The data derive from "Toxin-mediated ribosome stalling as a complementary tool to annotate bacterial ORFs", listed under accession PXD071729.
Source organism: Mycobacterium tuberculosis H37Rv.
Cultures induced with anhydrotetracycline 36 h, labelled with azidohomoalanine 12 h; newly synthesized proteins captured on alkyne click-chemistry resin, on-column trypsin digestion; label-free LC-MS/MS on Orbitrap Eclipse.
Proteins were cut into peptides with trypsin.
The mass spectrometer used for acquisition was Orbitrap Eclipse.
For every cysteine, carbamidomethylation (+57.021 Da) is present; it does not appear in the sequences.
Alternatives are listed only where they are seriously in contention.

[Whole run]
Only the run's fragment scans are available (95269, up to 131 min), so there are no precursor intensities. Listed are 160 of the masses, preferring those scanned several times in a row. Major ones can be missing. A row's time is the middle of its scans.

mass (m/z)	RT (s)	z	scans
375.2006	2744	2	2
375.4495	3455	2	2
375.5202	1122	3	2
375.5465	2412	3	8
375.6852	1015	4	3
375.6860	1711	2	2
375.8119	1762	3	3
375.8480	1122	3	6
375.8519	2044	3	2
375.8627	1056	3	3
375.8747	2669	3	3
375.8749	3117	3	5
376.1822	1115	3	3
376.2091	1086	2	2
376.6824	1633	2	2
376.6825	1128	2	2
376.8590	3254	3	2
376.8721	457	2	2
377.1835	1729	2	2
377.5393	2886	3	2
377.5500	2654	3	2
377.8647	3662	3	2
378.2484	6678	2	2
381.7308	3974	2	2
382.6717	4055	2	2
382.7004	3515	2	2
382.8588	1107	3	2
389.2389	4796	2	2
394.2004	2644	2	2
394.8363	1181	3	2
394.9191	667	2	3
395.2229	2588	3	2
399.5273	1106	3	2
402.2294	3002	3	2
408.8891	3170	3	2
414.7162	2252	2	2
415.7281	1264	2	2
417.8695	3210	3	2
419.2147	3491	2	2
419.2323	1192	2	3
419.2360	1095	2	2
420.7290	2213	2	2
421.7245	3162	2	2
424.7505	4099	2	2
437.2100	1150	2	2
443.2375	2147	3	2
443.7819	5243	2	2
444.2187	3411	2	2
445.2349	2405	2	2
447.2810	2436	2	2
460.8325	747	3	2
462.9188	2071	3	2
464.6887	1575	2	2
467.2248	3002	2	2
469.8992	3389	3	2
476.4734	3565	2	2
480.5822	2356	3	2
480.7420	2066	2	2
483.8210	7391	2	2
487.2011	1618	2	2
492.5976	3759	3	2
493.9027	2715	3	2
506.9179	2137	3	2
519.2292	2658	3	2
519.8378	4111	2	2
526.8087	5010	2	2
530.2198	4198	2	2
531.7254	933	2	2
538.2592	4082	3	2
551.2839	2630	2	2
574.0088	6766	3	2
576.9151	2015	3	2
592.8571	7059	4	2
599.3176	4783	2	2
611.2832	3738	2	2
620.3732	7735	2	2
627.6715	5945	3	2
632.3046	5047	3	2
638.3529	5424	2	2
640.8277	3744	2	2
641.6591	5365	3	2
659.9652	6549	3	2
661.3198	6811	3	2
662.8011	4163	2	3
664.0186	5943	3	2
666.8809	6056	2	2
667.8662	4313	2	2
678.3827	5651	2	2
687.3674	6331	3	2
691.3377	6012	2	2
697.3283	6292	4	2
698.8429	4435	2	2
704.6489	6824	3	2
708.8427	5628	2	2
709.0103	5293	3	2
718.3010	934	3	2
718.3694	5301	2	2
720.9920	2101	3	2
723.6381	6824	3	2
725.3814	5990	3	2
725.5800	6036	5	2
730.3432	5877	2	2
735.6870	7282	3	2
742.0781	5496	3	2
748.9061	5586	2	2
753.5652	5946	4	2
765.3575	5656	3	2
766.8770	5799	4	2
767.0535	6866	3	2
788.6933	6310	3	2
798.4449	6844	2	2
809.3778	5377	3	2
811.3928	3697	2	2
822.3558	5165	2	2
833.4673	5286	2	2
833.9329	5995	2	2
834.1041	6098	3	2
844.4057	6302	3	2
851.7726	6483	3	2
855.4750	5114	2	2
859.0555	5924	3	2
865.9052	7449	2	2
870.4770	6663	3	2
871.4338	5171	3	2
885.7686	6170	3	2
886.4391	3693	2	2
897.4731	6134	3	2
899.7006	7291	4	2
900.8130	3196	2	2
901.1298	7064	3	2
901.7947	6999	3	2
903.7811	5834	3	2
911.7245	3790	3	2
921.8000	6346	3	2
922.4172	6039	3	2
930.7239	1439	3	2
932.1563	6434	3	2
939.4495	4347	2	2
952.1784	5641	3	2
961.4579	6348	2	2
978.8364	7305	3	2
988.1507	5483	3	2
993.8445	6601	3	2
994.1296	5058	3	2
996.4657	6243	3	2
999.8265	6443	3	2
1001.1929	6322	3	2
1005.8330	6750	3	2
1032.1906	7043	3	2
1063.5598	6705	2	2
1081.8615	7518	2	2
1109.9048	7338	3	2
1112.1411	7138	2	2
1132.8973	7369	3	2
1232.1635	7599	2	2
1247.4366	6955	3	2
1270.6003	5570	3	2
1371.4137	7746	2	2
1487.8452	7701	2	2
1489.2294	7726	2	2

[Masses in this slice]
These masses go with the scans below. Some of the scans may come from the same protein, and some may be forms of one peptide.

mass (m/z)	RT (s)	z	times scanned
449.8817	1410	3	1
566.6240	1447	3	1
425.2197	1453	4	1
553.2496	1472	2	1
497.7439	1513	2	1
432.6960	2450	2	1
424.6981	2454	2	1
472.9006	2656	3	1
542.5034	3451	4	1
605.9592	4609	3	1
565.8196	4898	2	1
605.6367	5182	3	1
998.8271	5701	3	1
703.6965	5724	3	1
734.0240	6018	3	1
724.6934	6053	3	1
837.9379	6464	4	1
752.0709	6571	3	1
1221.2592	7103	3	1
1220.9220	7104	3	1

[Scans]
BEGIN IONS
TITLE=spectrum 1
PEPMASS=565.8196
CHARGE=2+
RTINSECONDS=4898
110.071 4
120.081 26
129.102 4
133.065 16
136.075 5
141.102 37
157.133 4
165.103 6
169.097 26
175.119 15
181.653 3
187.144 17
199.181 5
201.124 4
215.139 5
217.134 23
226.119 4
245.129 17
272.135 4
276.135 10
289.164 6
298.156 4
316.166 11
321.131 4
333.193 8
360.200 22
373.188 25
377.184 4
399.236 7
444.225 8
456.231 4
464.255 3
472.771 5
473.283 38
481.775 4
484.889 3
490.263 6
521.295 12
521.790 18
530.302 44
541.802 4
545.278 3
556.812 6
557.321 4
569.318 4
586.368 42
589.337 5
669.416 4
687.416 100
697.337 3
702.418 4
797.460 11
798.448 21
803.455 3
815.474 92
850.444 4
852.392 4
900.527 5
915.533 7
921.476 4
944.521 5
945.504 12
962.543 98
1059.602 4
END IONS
Call: APFQTLLANR (very strong, 99%)
Source protein: Uncharacterized protein Rv1109c (Rv1109c, P9WM59)
Ion assignments:
mz,ion
120.081,immonium F
141.102,a2
169.097,b2
175.119,y1
187.144,internal TL-CO
215.139,internal TL
217.134,internal PF-CO
245.129,internal PF
272.135,y2-NH3
276.135,internal FQ
289.164,y2
298.156,b3-H2O
316.166,b3
360.200,y3
373.188,internal PFQ
377.184,internal FQT
399.236,y7-H2O 2+
444.225,b4
472.771,y8-H2O 2+
473.283,y4
481.775,y8 2+
521.295,y9-H2O 2+
521.790,y9-NH3 2+
530.302,y9 2+
545.278,b5
556.812,precursor-H2O 2+
586.368,y5
687.416,y6
797.460,y7-H2O
798.448,y7-NH3
815.474,y7
962.543,y8
1059.602,y9

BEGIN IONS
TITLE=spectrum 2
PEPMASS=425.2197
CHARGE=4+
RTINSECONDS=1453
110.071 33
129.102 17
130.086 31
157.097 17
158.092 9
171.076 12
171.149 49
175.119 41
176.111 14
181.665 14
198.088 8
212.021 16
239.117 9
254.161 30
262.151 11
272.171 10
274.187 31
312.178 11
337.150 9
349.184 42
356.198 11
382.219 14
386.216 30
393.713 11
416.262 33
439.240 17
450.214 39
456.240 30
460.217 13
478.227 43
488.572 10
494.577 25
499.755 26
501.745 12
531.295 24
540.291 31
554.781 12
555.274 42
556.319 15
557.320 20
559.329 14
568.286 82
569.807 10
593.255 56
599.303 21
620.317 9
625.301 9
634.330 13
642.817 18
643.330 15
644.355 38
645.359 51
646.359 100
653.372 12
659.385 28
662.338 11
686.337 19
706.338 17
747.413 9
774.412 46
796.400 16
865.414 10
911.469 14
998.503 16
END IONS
Call: VVQSSAQSHDKDLQR (very strong, 99%)
Source protein: Probable dehydrogenase/reductase (Rv0439c, O53726)
Ion assignments:
mz,ion
110.071,immonium H
158.092,y1-NH3
171.149,a2
175.119,y1
416.262,y3
456.240,y7 2+
499.755,y8 2+
554.781,y9-H2O 2+
555.274,b6-NH3
599.303,y10 2+
642.817,y11 2+
659.385,y5
686.337,y12 2+
774.412,y6
911.469,y7
998.503,y8
Probable co-eluting peptide: RPQGELDESSR, 3+, precursor 425.21. Ions: b2 254.161, y2 262.151, y3 349.184, b3 382.219, b4 439.240, y4 478.227, b5 568.286, y5 593.255, y6 706.338, b7 796.400

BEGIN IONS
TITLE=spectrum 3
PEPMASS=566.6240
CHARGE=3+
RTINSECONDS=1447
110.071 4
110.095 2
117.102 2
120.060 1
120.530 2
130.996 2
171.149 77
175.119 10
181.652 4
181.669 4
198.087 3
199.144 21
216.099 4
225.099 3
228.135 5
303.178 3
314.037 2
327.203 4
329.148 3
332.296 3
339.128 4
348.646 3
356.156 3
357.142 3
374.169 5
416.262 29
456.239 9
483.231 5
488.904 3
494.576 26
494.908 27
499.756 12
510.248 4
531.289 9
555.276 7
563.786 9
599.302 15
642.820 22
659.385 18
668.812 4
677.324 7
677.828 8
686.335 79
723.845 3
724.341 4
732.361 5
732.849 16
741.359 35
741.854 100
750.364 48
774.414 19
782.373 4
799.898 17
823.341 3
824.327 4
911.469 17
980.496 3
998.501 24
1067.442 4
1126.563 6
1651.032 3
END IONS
Same neutral mass as scan 2, at another charge and at about the same time. Shared peaks include scan 2's y6, y7, y7 2+, y8, y8 2+, y10 2+, y11 2+ and y12 2+.
Call: VVQSSAQSHDKDLQR (very strong, 99%)
Source protein: Probable dehydrogenase/reductase (Rv0439c, O53726)
Ion assignments:
mz,ion
110.071,immonium H
171.149,a2
175.119,y1
198.087,internal QS-H2O
199.144,b2
216.099,internal QS
225.099,internal SH
228.135,internal VQ
303.178,y2
327.203,b3
374.169,internal QSSA
416.262,y3
456.239,y7 2+
499.756,y8 2+
531.289,y4
555.276,b6-NH3
563.786,y9 2+
599.302,y10 2+
642.820,y11 2+
659.385,y5
677.324,y12-H2O 2+
677.828,y12-NH3 2+
686.335,y12 2+
741.359,y13-H2O 2+
741.854,y13-NH3 2+
750.364,y13 2+
774.414,y6
799.898,y14 2+
911.469,y7
980.496,y8-H2O
998.501,y8
1126.563,y9

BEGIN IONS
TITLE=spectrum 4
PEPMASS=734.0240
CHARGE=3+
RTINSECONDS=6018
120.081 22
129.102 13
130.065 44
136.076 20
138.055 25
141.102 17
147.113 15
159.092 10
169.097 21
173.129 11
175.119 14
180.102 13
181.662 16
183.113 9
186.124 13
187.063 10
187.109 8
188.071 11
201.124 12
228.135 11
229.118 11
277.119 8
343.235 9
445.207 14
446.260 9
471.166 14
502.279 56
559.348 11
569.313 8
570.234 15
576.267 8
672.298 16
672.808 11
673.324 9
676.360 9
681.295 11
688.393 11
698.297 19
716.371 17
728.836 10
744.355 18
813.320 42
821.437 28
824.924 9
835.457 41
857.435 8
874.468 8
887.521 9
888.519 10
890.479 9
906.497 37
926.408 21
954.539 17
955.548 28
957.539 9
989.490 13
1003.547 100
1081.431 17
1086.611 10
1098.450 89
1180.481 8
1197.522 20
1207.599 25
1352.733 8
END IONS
Call: W(+31.99)DHVQDIGDVPAFELDAIK (strong, 85%) or anything else (very weak, 15%)
Source protein: Inorganic pyrophosphatase (ppa, P9WI55)
Ion assignments:
mz,ion
120.081,immonium F
129.102,y1-H2O
141.102,internal PA-CO
147.113,y1
159.092,immonium W
169.097,internal PA
201.124,internal DI-CO
228.135,internal VQ
229.118,internal DI
277.119,internal FE
445.207,internal PAFE
446.260,y4
471.166,b3
502.279,y9 2+
559.348,y5
570.234,b4
673.324,internal PAFELD
688.393,y6
698.297,b5
813.320,b6
835.457,y7
906.497,y8
926.408,b7
1003.547,y9
1081.431,b9-NH3
1098.450,b9
1180.481,b10-NH3
1197.522,b10

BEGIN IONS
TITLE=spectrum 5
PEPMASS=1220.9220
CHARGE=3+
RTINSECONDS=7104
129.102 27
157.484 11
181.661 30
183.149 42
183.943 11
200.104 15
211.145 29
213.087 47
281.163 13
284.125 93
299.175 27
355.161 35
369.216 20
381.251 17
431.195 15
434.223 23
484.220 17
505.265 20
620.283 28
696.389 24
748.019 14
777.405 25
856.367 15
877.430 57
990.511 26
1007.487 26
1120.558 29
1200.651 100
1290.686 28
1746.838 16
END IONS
Call: DEKPEWATFDEDLPDALEGTSIPLLGLSDASEAK with an M+1 precursor (weak, 60%) or anything else (weak, 40%)
Source protein: Uncharacterized protein Rv1109c (Rv1109c, P9WM59), if the peptide is right
Ion assignments:
mz,ion
129.102,y1-H2O
284.125,internal PDA
355.161,b3-H2O
381.251,internal PLLG
434.223,y4
484.220,internal PEWA
505.265,y5
620.283,y6
856.367,b7
877.430,y9
990.511,y10
1200.651,y12

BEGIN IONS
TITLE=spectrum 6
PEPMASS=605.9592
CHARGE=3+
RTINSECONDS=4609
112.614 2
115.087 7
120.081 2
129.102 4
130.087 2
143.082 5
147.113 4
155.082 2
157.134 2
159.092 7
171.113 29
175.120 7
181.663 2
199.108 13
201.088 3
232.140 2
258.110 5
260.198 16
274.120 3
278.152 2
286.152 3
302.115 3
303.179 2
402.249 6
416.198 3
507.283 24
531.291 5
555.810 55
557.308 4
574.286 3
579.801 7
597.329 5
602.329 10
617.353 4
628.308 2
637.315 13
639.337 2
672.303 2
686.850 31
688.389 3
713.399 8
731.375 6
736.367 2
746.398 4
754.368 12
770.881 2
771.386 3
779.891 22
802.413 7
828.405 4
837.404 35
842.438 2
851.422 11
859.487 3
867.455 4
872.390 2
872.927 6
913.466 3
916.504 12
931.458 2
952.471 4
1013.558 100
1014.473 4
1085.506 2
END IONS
Call: AADWVDRAEAEAEVQR (very strong, 99%)
Source protein: Inorganic pyrophosphatase (ppa, P9WI55)
Ion assignments:
mz,ion
115.087,a2
143.082,b2
159.092,immonium W
175.120,y1
258.110,b3
286.152,y2-NH3
303.179,y2
402.249,y3
531.291,y4
579.801,y10 2+
602.329,y5
628.308,y11-H2O 2+
637.315,y11 2+
686.850,y12 2+
731.375,y6
770.881,y13-H2O 2+
771.386,y13-NH3 2+
779.891,y13 2+
802.413,y7
828.405,y14-H2O 2+
837.404,y14 2+
872.927,y15 2+
931.458,y8
1014.473,b9
1085.506,b10
Probable co-eluting peptide: TPPGLEIEDIK, 2+, precursor 606.33. Ions: y1 147.113, b2 199.108, y2 260.198, y5 617.353, y6 746.398, y7 859.487, y8 916.504, b9 952.471, y9 1013.558

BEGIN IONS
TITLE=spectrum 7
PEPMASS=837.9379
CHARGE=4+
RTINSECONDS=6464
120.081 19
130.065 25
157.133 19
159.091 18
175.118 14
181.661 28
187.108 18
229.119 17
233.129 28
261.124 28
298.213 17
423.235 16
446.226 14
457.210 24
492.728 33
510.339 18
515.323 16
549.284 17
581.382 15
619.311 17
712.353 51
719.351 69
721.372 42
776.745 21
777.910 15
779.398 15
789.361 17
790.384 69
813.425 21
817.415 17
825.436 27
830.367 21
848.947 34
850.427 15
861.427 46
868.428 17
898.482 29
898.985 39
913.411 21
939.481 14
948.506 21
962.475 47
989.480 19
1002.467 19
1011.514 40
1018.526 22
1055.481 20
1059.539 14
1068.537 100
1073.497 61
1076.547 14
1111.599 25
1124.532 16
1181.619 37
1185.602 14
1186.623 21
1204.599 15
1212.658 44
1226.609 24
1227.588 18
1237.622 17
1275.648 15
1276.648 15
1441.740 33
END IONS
Call: ALLAQQEQGTADVEVVAANDITDNSTLAHLLK (strong, 90%)
Source protein: Glyceraldehyde-3-phosphate dehydrogenase (gap, P9WN83)
Ion assignments:
mz,ion
157.133,a2
298.213,b3
510.339,y4
581.382,y5
777.910,y14 2+
813.425,y15 2+
848.947,y16 2+
898.482,y17 2+
898.985,y17 2+ isotope
939.481,b9
1111.599,y10
1212.658,y11
1226.609,b12

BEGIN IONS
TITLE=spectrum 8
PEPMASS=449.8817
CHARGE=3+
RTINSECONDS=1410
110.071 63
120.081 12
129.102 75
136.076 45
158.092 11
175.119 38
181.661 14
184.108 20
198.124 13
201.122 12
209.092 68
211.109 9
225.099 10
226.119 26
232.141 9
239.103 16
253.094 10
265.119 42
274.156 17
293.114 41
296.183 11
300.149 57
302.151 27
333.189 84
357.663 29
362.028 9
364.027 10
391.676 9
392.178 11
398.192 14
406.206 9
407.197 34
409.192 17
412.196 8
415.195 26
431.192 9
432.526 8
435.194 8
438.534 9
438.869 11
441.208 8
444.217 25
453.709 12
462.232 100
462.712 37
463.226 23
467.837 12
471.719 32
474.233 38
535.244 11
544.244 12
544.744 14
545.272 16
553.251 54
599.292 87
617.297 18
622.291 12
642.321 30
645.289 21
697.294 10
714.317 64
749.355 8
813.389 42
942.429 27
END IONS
Call: NKYEVDHETGR (very strong, 99%)
Source protein: Inorganic pyrophosphatase (ppa, P9WI55)
Ion assignments:
mz,ion
110.071,immonium H
136.076,immonium Y
158.092,y1-NH3
175.119,y1
225.099,internal DH-CO
226.119,b2-NH3
232.141,y2
253.094,internal DH
265.119,internal YE-CO
293.114,internal YE
300.149,y5 2+
333.189,y3
357.663,y6 2+
398.192,y7-H2O 2+
406.206,b3
407.197,y7 2+
435.194,b7-NH3 2+
444.217,y4-H2O
462.232,y4
462.712,y8-H2O 2+
471.719,y8 2+
544.244,y9-H2O 2+
544.744,y9-H2O 2+ isotope
553.251,y9 2+
599.292,y5
617.297,y10 2+
697.294,y6-NH3
714.317,y6
749.355,b6
813.389,y7
942.429,y8

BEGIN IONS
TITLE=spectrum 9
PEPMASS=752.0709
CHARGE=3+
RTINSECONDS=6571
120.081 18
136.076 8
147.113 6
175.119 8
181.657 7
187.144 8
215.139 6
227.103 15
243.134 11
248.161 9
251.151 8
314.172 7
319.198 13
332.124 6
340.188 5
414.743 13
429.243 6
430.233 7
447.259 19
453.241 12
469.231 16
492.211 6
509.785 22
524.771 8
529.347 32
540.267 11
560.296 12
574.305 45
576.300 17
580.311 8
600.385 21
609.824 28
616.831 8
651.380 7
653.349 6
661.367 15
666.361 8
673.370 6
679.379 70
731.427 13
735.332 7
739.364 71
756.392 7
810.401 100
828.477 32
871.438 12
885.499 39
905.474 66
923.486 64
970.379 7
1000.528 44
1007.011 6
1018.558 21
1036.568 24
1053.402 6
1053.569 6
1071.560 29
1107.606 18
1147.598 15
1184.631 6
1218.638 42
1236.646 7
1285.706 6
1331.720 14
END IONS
Call: LHTLDVPELEALLAYEQATK (very strong, 99%)
Source protein: Uncharacterized protein Rv1109c (Rv1109c, P9WM59)
Ion assignments:
mz,ion
136.076,immonium Y
147.113,y1
187.144,internal TL-CO
215.139,internal TL
227.103,internal PE
243.134,internal EL
248.161,y2
251.151,b2
314.172,internal LEA
319.198,y3
340.188,internal PEL
429.243,y4-H2O
430.233,y4-NH3
447.259,y4
453.241,b8 2+
469.231,internal PELE
492.211,internal AYEQ
509.785,b9 2+
540.267,internal PELEA
574.305,b10 2+
576.300,y5
580.311,b5
609.824,b11 2+
651.380,a6
653.349,internal PELEAL
661.367,b6-H2O
666.361,b12 2+
679.379,b6
739.364,y6
810.401,y7
905.474,b8
923.486,y8
1018.558,b9
1036.568,y9
1107.606,y10
1147.598,b10
1218.638,b11
1236.646,y11
1331.720,b12
Probable co-eluting peptide: DSFGEDYGVTIADGPMAGLLAR, 3+, precursor 752.36. Ions: y1 175.119, y5 529.347, y6 600.385, y7 731.427, y8 828.477, y9 885.499, b9 970.379, y10 1000.528, y11 1071.560

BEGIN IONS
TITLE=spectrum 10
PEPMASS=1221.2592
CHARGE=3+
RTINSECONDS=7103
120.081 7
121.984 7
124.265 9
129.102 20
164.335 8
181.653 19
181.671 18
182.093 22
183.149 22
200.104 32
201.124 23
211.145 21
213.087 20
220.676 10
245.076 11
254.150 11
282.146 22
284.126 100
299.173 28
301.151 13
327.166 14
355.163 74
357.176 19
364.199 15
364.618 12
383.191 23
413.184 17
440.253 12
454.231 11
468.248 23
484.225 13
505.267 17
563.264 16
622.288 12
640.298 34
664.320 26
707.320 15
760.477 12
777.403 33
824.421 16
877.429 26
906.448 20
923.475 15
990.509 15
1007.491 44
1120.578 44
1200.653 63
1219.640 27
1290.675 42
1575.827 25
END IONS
Call: DEKPEWATFDEDLPDALEGTSIPLLGLSDASEAK with an M+2 precursor (weak, 60%) or anything else (weak, 40%)
Source protein: Uncharacterized protein Rv1109c (Rv1109c, P9WM59), if the peptide is right
Ion assignments:
mz,ion
120.081,immonium F
129.102,y1-H2O
201.124,y2-NH3
245.076,b2
284.126,internal PDA
355.163,b3-H2O
413.184,internal PEW
505.267,y5
707.320,y7
877.429,y9
990.509,y10
1200.653,y12

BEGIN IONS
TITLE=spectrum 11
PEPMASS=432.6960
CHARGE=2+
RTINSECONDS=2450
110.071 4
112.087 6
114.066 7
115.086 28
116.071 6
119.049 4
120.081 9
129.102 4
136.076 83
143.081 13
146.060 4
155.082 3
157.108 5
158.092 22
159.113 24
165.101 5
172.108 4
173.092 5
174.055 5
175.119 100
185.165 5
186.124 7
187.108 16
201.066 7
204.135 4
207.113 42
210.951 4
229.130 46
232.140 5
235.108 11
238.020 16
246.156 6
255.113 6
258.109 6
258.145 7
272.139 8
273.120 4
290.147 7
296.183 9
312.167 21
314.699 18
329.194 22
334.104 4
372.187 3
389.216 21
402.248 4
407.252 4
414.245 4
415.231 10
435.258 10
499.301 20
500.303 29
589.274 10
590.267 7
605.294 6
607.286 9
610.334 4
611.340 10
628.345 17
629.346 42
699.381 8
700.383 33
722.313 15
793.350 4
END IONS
Compared with scan 6, this peptide measures about 951.48 Da lighter. Recurring here: scan 6's b2, b3 and y1.
Call: AADW(+31.99)VDR (strong, 90%)
Source protein: Inorganic pyrophosphatase (ppa, P9WI55)
Ion assignments:
mz,ion
112.087,immonium R-NH3
115.086,a2
143.081,b2
157.108,y1-H2O
158.092,y1-NH3
175.119,y1
258.109,b3
272.139,y2-H2O
273.120,y2-NH3
290.147,y2
372.187,y3-NH3
389.216,y3
589.274,y4-H2O
607.286,y4
722.313,y5
793.350,y6

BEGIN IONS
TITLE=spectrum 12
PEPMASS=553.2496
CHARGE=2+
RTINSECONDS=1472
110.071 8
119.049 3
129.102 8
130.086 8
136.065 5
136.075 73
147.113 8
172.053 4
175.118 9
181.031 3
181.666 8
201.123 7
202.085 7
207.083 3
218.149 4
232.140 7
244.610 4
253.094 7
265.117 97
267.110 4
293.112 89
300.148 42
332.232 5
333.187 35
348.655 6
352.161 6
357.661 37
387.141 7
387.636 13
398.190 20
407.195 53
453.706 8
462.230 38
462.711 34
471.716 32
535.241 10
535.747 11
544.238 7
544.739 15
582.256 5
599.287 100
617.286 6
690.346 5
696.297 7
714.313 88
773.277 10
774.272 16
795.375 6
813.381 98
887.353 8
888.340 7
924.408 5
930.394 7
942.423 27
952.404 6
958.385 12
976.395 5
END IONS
Compared with scan 8, the neutral mass is about 242.14 Da lighter. The peaks in common include that scan's y5, y5 2+, y6, y6 2+, y7, y7 2+, y8 and y8 2+.
Call: YEVDHETGR (very strong, 99%)
Source protein: Inorganic pyrophosphatase (ppa, P9WI55)
Ion assignments:
mz,ion
110.071,immonium H
136.075,immonium Y
175.118,y1
232.140,y2
253.094,internal DH
265.117,a2
267.110,internal HE
293.112,b2
300.148,y5 2+
333.187,y3
348.655,y6-H2O 2+
352.161,internal VDH
357.661,y6 2+
398.190,y7-H2O 2+
407.195,y7 2+
462.230,y4
462.711,y8-H2O 2+
471.716,y8 2+
544.238,precursor-H2O 2+
544.739,precursor-NH3 2+
582.256,y5-NH3
599.287,y5
696.297,y6-H2O
714.313,y6
795.375,y7-H2O
813.381,y7
924.408,y8-H2O
942.423,y8

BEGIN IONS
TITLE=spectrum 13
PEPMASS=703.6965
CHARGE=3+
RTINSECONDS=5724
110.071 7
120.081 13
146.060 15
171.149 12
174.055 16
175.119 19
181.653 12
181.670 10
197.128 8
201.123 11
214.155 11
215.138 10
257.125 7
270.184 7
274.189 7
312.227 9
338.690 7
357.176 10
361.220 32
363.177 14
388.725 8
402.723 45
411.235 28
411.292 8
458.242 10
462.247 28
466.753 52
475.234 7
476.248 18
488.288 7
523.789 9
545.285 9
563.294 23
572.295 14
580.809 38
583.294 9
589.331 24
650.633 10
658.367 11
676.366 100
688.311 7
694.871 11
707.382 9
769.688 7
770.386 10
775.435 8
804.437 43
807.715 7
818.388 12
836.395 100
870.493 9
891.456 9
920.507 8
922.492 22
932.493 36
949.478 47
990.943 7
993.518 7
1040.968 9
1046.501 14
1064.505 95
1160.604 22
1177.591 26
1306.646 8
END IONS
Call: PGAHVTLQQLDLCSLDSVR (very strong, 99%)
Source protein: Probable dehydrogenase/reductase (Rv0439c, O53726)
Ion assignments:
mz,ion
110.071,immonium H
175.119,y1
197.128,internal TL-H2O
201.123,internal VT
215.138,internal TL
257.125,internal QQ
274.189,y2
338.690,b7 2+
357.176,internal QLD
361.220,y3
363.177,b4
402.723,b8 2+
462.247,b5
466.753,b9 2+
476.248,y4
545.285,b6-H2O
563.294,b6
580.809,b11 2+
589.331,y5
658.367,b7-H2O
804.437,b8
818.388,y7-H2O
836.395,y7
932.493,b9
949.478,y8
1046.501,y9-H2O
1064.505,y9
1160.604,b11
1177.591,y10

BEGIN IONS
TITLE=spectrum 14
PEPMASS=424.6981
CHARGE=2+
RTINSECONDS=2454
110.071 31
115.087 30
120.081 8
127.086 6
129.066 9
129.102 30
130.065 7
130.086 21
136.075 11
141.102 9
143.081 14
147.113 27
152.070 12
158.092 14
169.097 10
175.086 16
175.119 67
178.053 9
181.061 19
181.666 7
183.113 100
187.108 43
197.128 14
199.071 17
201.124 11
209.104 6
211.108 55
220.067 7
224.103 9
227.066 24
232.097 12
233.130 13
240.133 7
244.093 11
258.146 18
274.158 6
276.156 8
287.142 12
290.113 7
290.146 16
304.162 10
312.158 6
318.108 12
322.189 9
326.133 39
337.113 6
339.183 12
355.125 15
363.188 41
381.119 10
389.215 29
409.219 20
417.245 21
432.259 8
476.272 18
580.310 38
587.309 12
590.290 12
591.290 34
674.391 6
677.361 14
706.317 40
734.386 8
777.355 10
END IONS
Compared with scan 11, the neutral mass is about 16.00 Da lighter. Recurring here: scan 11's b2, y1, y2 and y3. Moved by the same mass: that scan's y4 to 591.290, y5 to 706.317, y6 to 777.355.
Call: AADW(+15.99)VDR (strong, 90%)
Source protein: Inorganic pyrophosphatase (ppa, P9WI55)
Ion assignments:
mz,ion
115.087,a2
143.081,b2
158.092,y1-NH3
175.119,y1
287.142,y4-H2O 2+
290.146,y2
389.215,y3
591.290,y4
706.317,y5
777.355,y6

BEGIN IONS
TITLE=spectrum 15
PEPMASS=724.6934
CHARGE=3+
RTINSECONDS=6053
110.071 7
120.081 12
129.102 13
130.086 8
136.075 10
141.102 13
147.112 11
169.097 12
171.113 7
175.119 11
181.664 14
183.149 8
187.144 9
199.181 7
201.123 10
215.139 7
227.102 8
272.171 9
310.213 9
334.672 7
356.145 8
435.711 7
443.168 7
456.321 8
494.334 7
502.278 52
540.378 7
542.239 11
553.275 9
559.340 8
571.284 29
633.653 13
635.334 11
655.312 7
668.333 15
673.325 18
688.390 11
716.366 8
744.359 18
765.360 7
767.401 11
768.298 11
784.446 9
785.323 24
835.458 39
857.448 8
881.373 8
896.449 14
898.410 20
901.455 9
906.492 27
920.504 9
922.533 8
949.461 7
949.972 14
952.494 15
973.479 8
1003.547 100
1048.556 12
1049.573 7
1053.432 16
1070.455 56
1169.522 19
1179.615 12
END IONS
Relative to scan 4, this peptide measures about 27.99 Da lighter. The peaks in common include that scan's y1, y5, y6, y7, y8, y9 and y9 2+. Moved by the same mass: scan 4's b3 to 443.168, b4 to 542.239, b6 to 785.323, b7 to 898.410, b9 to 1070.455.
Call: W(+3.99)DHVQDIGDVPAFELDAIK (strong, 85%) or anything else (very weak, 15%)
Source protein: Inorganic pyrophosphatase (ppa, P9WI55)
Ion assignments:
mz,ion
110.071,immonium H
120.081,immonium F
129.102,y1-H2O
130.086,y1-NH3
141.102,internal PA-CO
147.112,y1
169.097,internal PA
171.113,internal IG
443.168,b3
502.278,y9 2+
542.239,b4
559.340,y5
688.390,y6
768.298,b6-NH3
785.323,b6
835.458,y7
881.373,b7-NH3
898.410,b7
906.492,y8
1003.547,y9
1053.432,b9-NH3
1070.455,b9
1169.522,b10

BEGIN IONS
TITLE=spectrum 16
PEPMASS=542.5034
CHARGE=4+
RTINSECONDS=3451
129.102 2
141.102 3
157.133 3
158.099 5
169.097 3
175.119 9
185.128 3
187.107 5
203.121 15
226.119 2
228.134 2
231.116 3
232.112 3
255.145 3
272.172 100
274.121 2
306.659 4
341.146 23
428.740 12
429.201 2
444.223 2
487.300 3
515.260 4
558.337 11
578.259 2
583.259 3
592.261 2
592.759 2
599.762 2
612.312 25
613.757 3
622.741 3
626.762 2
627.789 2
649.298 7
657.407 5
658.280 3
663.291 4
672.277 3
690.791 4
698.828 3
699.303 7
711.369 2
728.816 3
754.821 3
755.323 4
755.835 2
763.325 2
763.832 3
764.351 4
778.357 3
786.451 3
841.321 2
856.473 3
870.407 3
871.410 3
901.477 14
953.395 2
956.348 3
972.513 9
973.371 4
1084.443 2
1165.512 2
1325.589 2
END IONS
Call: MVDEHGGDDKVLCVPAGDPR (very strong, 99%)
Source protein: Inorganic pyrophosphatase (ppa, P9WI55)
Ion assignments:
mz,ion
141.102,internal PA-CO
169.097,internal PA
175.119,y1
203.121,a2
226.119,internal PAG
231.116,b2
255.145,y2-NH3
272.172,y2
274.121,internal LC
306.659,y6 2+
341.146,internal PAGD
444.223,y4
515.260,y5
583.259,b11-H2O 2+
592.261,b11 2+
592.759,b11 2+ isotope
612.312,y6
711.369,y7
728.816,b13 2+
778.357,b14 2+
841.321,b8
871.410,y8
956.348,b9
1084.443,b10
1165.512,b11-H2O
Probable co-eluting peptide: IADEVAALQR, 2+, precursor 543.30. Ions: b2 185.128, b4 429.201, y4 487.300, y5 558.337, y6 657.407, y7 786.451, y8 901.477, y9 972.513

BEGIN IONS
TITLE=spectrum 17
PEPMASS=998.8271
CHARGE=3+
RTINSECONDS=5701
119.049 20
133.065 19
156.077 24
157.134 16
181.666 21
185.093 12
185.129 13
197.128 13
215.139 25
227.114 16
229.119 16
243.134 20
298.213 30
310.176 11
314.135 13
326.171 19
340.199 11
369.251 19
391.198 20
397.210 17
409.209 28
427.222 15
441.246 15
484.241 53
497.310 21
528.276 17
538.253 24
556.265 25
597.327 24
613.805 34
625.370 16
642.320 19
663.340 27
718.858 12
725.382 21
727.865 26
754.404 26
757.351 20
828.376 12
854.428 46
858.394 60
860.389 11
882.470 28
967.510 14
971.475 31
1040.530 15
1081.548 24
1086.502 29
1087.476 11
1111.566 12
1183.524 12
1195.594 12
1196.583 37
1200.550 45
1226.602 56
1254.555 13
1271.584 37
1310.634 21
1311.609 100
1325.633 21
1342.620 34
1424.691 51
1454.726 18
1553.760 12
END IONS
Compared with scan 7, the neutral mass is about 354.26 Da lighter. Shared peaks include scan 7's b3 and b12. Moved by the same mass: that scan's y4 to 156.077 (y1 here), y5 to 227.114 (y2 here), y10 to 757.351 (y7 here), y11 to 858.394 (y8 here).
Call: ALLAQQEQGTADVEVVAANDITDNSTLAH (very strong, 99%)
Source protein: Glyceraldehyde-3-phosphate dehydrogenase (gap, P9WN83)
Ion assignments:
mz,ion
156.077,y1
157.134,a2
185.129,b2
197.128,internal IT-H2O
215.139,internal IT
227.114,y2
229.119,internal VE
298.213,b3
340.199,y3
369.251,b4
441.246,y4
497.310,b5
528.276,y5
625.370,b6
642.320,y6
754.404,b7
757.351,y7
858.394,y8
882.470,b8
971.475,y9
1040.530,b10
1086.502,y10
1111.566,b11
1183.524,y11-NH3
1200.550,y11
1226.602,b12
1254.555,y12-NH3
1271.584,y12
1342.620,y13
1424.691,y14-NH3
1454.726,b14
1553.760,b15

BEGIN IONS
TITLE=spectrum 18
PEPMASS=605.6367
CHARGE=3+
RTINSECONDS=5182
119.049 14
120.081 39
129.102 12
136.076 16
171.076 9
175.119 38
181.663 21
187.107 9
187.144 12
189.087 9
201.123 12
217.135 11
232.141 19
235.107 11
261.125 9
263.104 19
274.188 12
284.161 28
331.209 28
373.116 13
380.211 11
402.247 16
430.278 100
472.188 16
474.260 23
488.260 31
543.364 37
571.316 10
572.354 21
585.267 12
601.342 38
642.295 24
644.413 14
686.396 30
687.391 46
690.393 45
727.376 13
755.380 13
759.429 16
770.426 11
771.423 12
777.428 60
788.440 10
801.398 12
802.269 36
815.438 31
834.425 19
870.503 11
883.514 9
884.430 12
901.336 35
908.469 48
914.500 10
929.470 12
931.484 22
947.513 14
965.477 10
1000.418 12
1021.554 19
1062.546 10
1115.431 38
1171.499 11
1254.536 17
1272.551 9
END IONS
Call: LPCDVGLEGDDTIVVGR (very strong, 99%)
Source protein: Glyceraldehyde-3-phosphate dehydrogenase (gap, P9WN83)
Ion assignments:
mz,ion
175.119,y1
232.141,y2
331.209,y3
373.116,internal PCD
430.278,y4
472.188,internal PCDV
543.364,y5
585.267,b5
642.295,b6
644.413,y6
755.380,b7
759.429,y7
884.430,b8
931.484,y9
1171.499,b11
1254.536,b12-H2O
1272.551,b12

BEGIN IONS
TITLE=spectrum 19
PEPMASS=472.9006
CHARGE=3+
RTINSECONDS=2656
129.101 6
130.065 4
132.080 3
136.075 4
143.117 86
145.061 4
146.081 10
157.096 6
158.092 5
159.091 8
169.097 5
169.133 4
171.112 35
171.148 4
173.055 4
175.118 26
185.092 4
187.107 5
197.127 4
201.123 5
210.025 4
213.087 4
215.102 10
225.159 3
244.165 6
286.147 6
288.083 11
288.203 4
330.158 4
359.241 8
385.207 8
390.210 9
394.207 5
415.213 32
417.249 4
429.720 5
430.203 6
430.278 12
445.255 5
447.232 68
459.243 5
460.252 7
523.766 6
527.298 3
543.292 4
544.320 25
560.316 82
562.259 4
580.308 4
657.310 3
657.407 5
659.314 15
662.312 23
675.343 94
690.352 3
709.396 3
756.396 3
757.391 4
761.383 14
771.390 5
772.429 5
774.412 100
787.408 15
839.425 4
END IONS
Call: KWSAADVPDQSGR (strong, 90%)
Source protein: Probable dehydrogenase/reductase (Rv0439c, O53726)
Ion assignments:
mz,ion
158.092,b2 2+
159.091,immonium W
175.118,y1
330.158,b6 2+
430.203,y4-NH3
447.232,y4
562.259,y5
659.314,b6
Probable co-eluting peptide: DGDLNAAIR, 2+, precursor 472.74. Ions: b2 173.055, b3 288.083, y2 288.203, y3 359.241, y4 430.278, y5 544.320, y6 657.407, y7 772.429

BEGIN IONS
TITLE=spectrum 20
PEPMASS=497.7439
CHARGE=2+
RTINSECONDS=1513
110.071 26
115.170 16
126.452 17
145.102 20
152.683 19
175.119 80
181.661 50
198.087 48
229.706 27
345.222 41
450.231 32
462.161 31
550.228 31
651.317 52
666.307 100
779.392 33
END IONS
Call: GSALTDSSTR (strong, 90%)
Source protein: Probable transcriptional regulator Rv1176c (Rv1176c, O50432)
Ion assignments:
mz,ion
175.119,y1
198.087,b3-H2O
450.231,y4
666.307,y6
779.392,y7

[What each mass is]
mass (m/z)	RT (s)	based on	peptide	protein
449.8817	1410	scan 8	NKYEVDHETGR	ppa
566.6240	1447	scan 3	VVQSSAQSHDKDLQR	Probable dehydrogenase/reductase (O53726)
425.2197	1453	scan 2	VVQSSAQSHDKDLQR	Probable dehydrogenase/reductase (O53726)
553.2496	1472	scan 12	YEVDHETGR	ppa
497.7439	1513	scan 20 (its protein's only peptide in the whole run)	GSALTDSSTR	Rv1176c (rests on one peptide)
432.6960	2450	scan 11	AADW(+31.99)VDR	ppa
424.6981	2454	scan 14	AADW(+15.99)VDR	ppa
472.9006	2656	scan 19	KWSAADVPDQSGR	Probable dehydrogenase/reductase (O53726)
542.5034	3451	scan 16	MVDEHGGDDKVLCVPAGDPR	ppa
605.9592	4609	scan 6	AADWVDRAEAEAEVQR	ppa
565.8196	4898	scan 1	APFQTLLANR	Rv1109c
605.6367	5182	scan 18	LPCDVGLEGDDTIVVGR	gap
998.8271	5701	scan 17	ALLAQQEQGTADVEVVAANDITDNSTLAH	gap
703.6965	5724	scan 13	PGAHVTLQQLDLCSLDSVR	Probable dehydrogenase/reductase (O53726)
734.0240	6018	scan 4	W(+31.99)DHVQDIGDVPAFELDAIK	ppa
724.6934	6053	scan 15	W(+3.99)DHVQDIGDVPAFELDAIK	ppa
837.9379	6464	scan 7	ALLAQQEQGTADVEVVAANDITDNSTLAHLLK	gap
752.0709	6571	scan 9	LHTLDVPELEALLAYEQATK	Rv1109c
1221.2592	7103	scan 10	DEKPEWATFDEDLPDALEGTSIPLLGLSDASEAK with an M+2 precursor (uncertain)	Rv1109c, if the peptide is right
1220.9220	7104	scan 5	DEKPEWATFDEDLPDALEGTSIPLLGLSDASEAK with an M+1 precursor (uncertain)	Rv1109c, if the peptide is right

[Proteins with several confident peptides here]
- Scans 1 and 9: 2 peptides of Uncharacterized protein Rv1109c (Rv1109c, P9WM59). These scans cover residues 174-193 and 196-205 of its 212 residues. Scans 5 and 10 may belong here too.
- Scans 2, 3, 13 and 19: 3 peptides of Probable dehydrogenase/reductase (Rv0439c, O53726). These scans cover residues 10-22, 70-88 and 281-295 of its 311 residues.
- Scans 4, 6, 8, 11, 12, 14, 15 and 16: 6 peptides of Inorganic pyrophosphatase (ppa, P9WI55). These scans cover residues 15-25, 82-120 and 137-152 of its 162 residues.
- Scans 7, 17 and 18: 3 peptides of Glyceraldehyde-3-phosphate dehydrogenase (gap, P9WN83). These scans cover residues 20-51 and 59-75 of its 339 residues.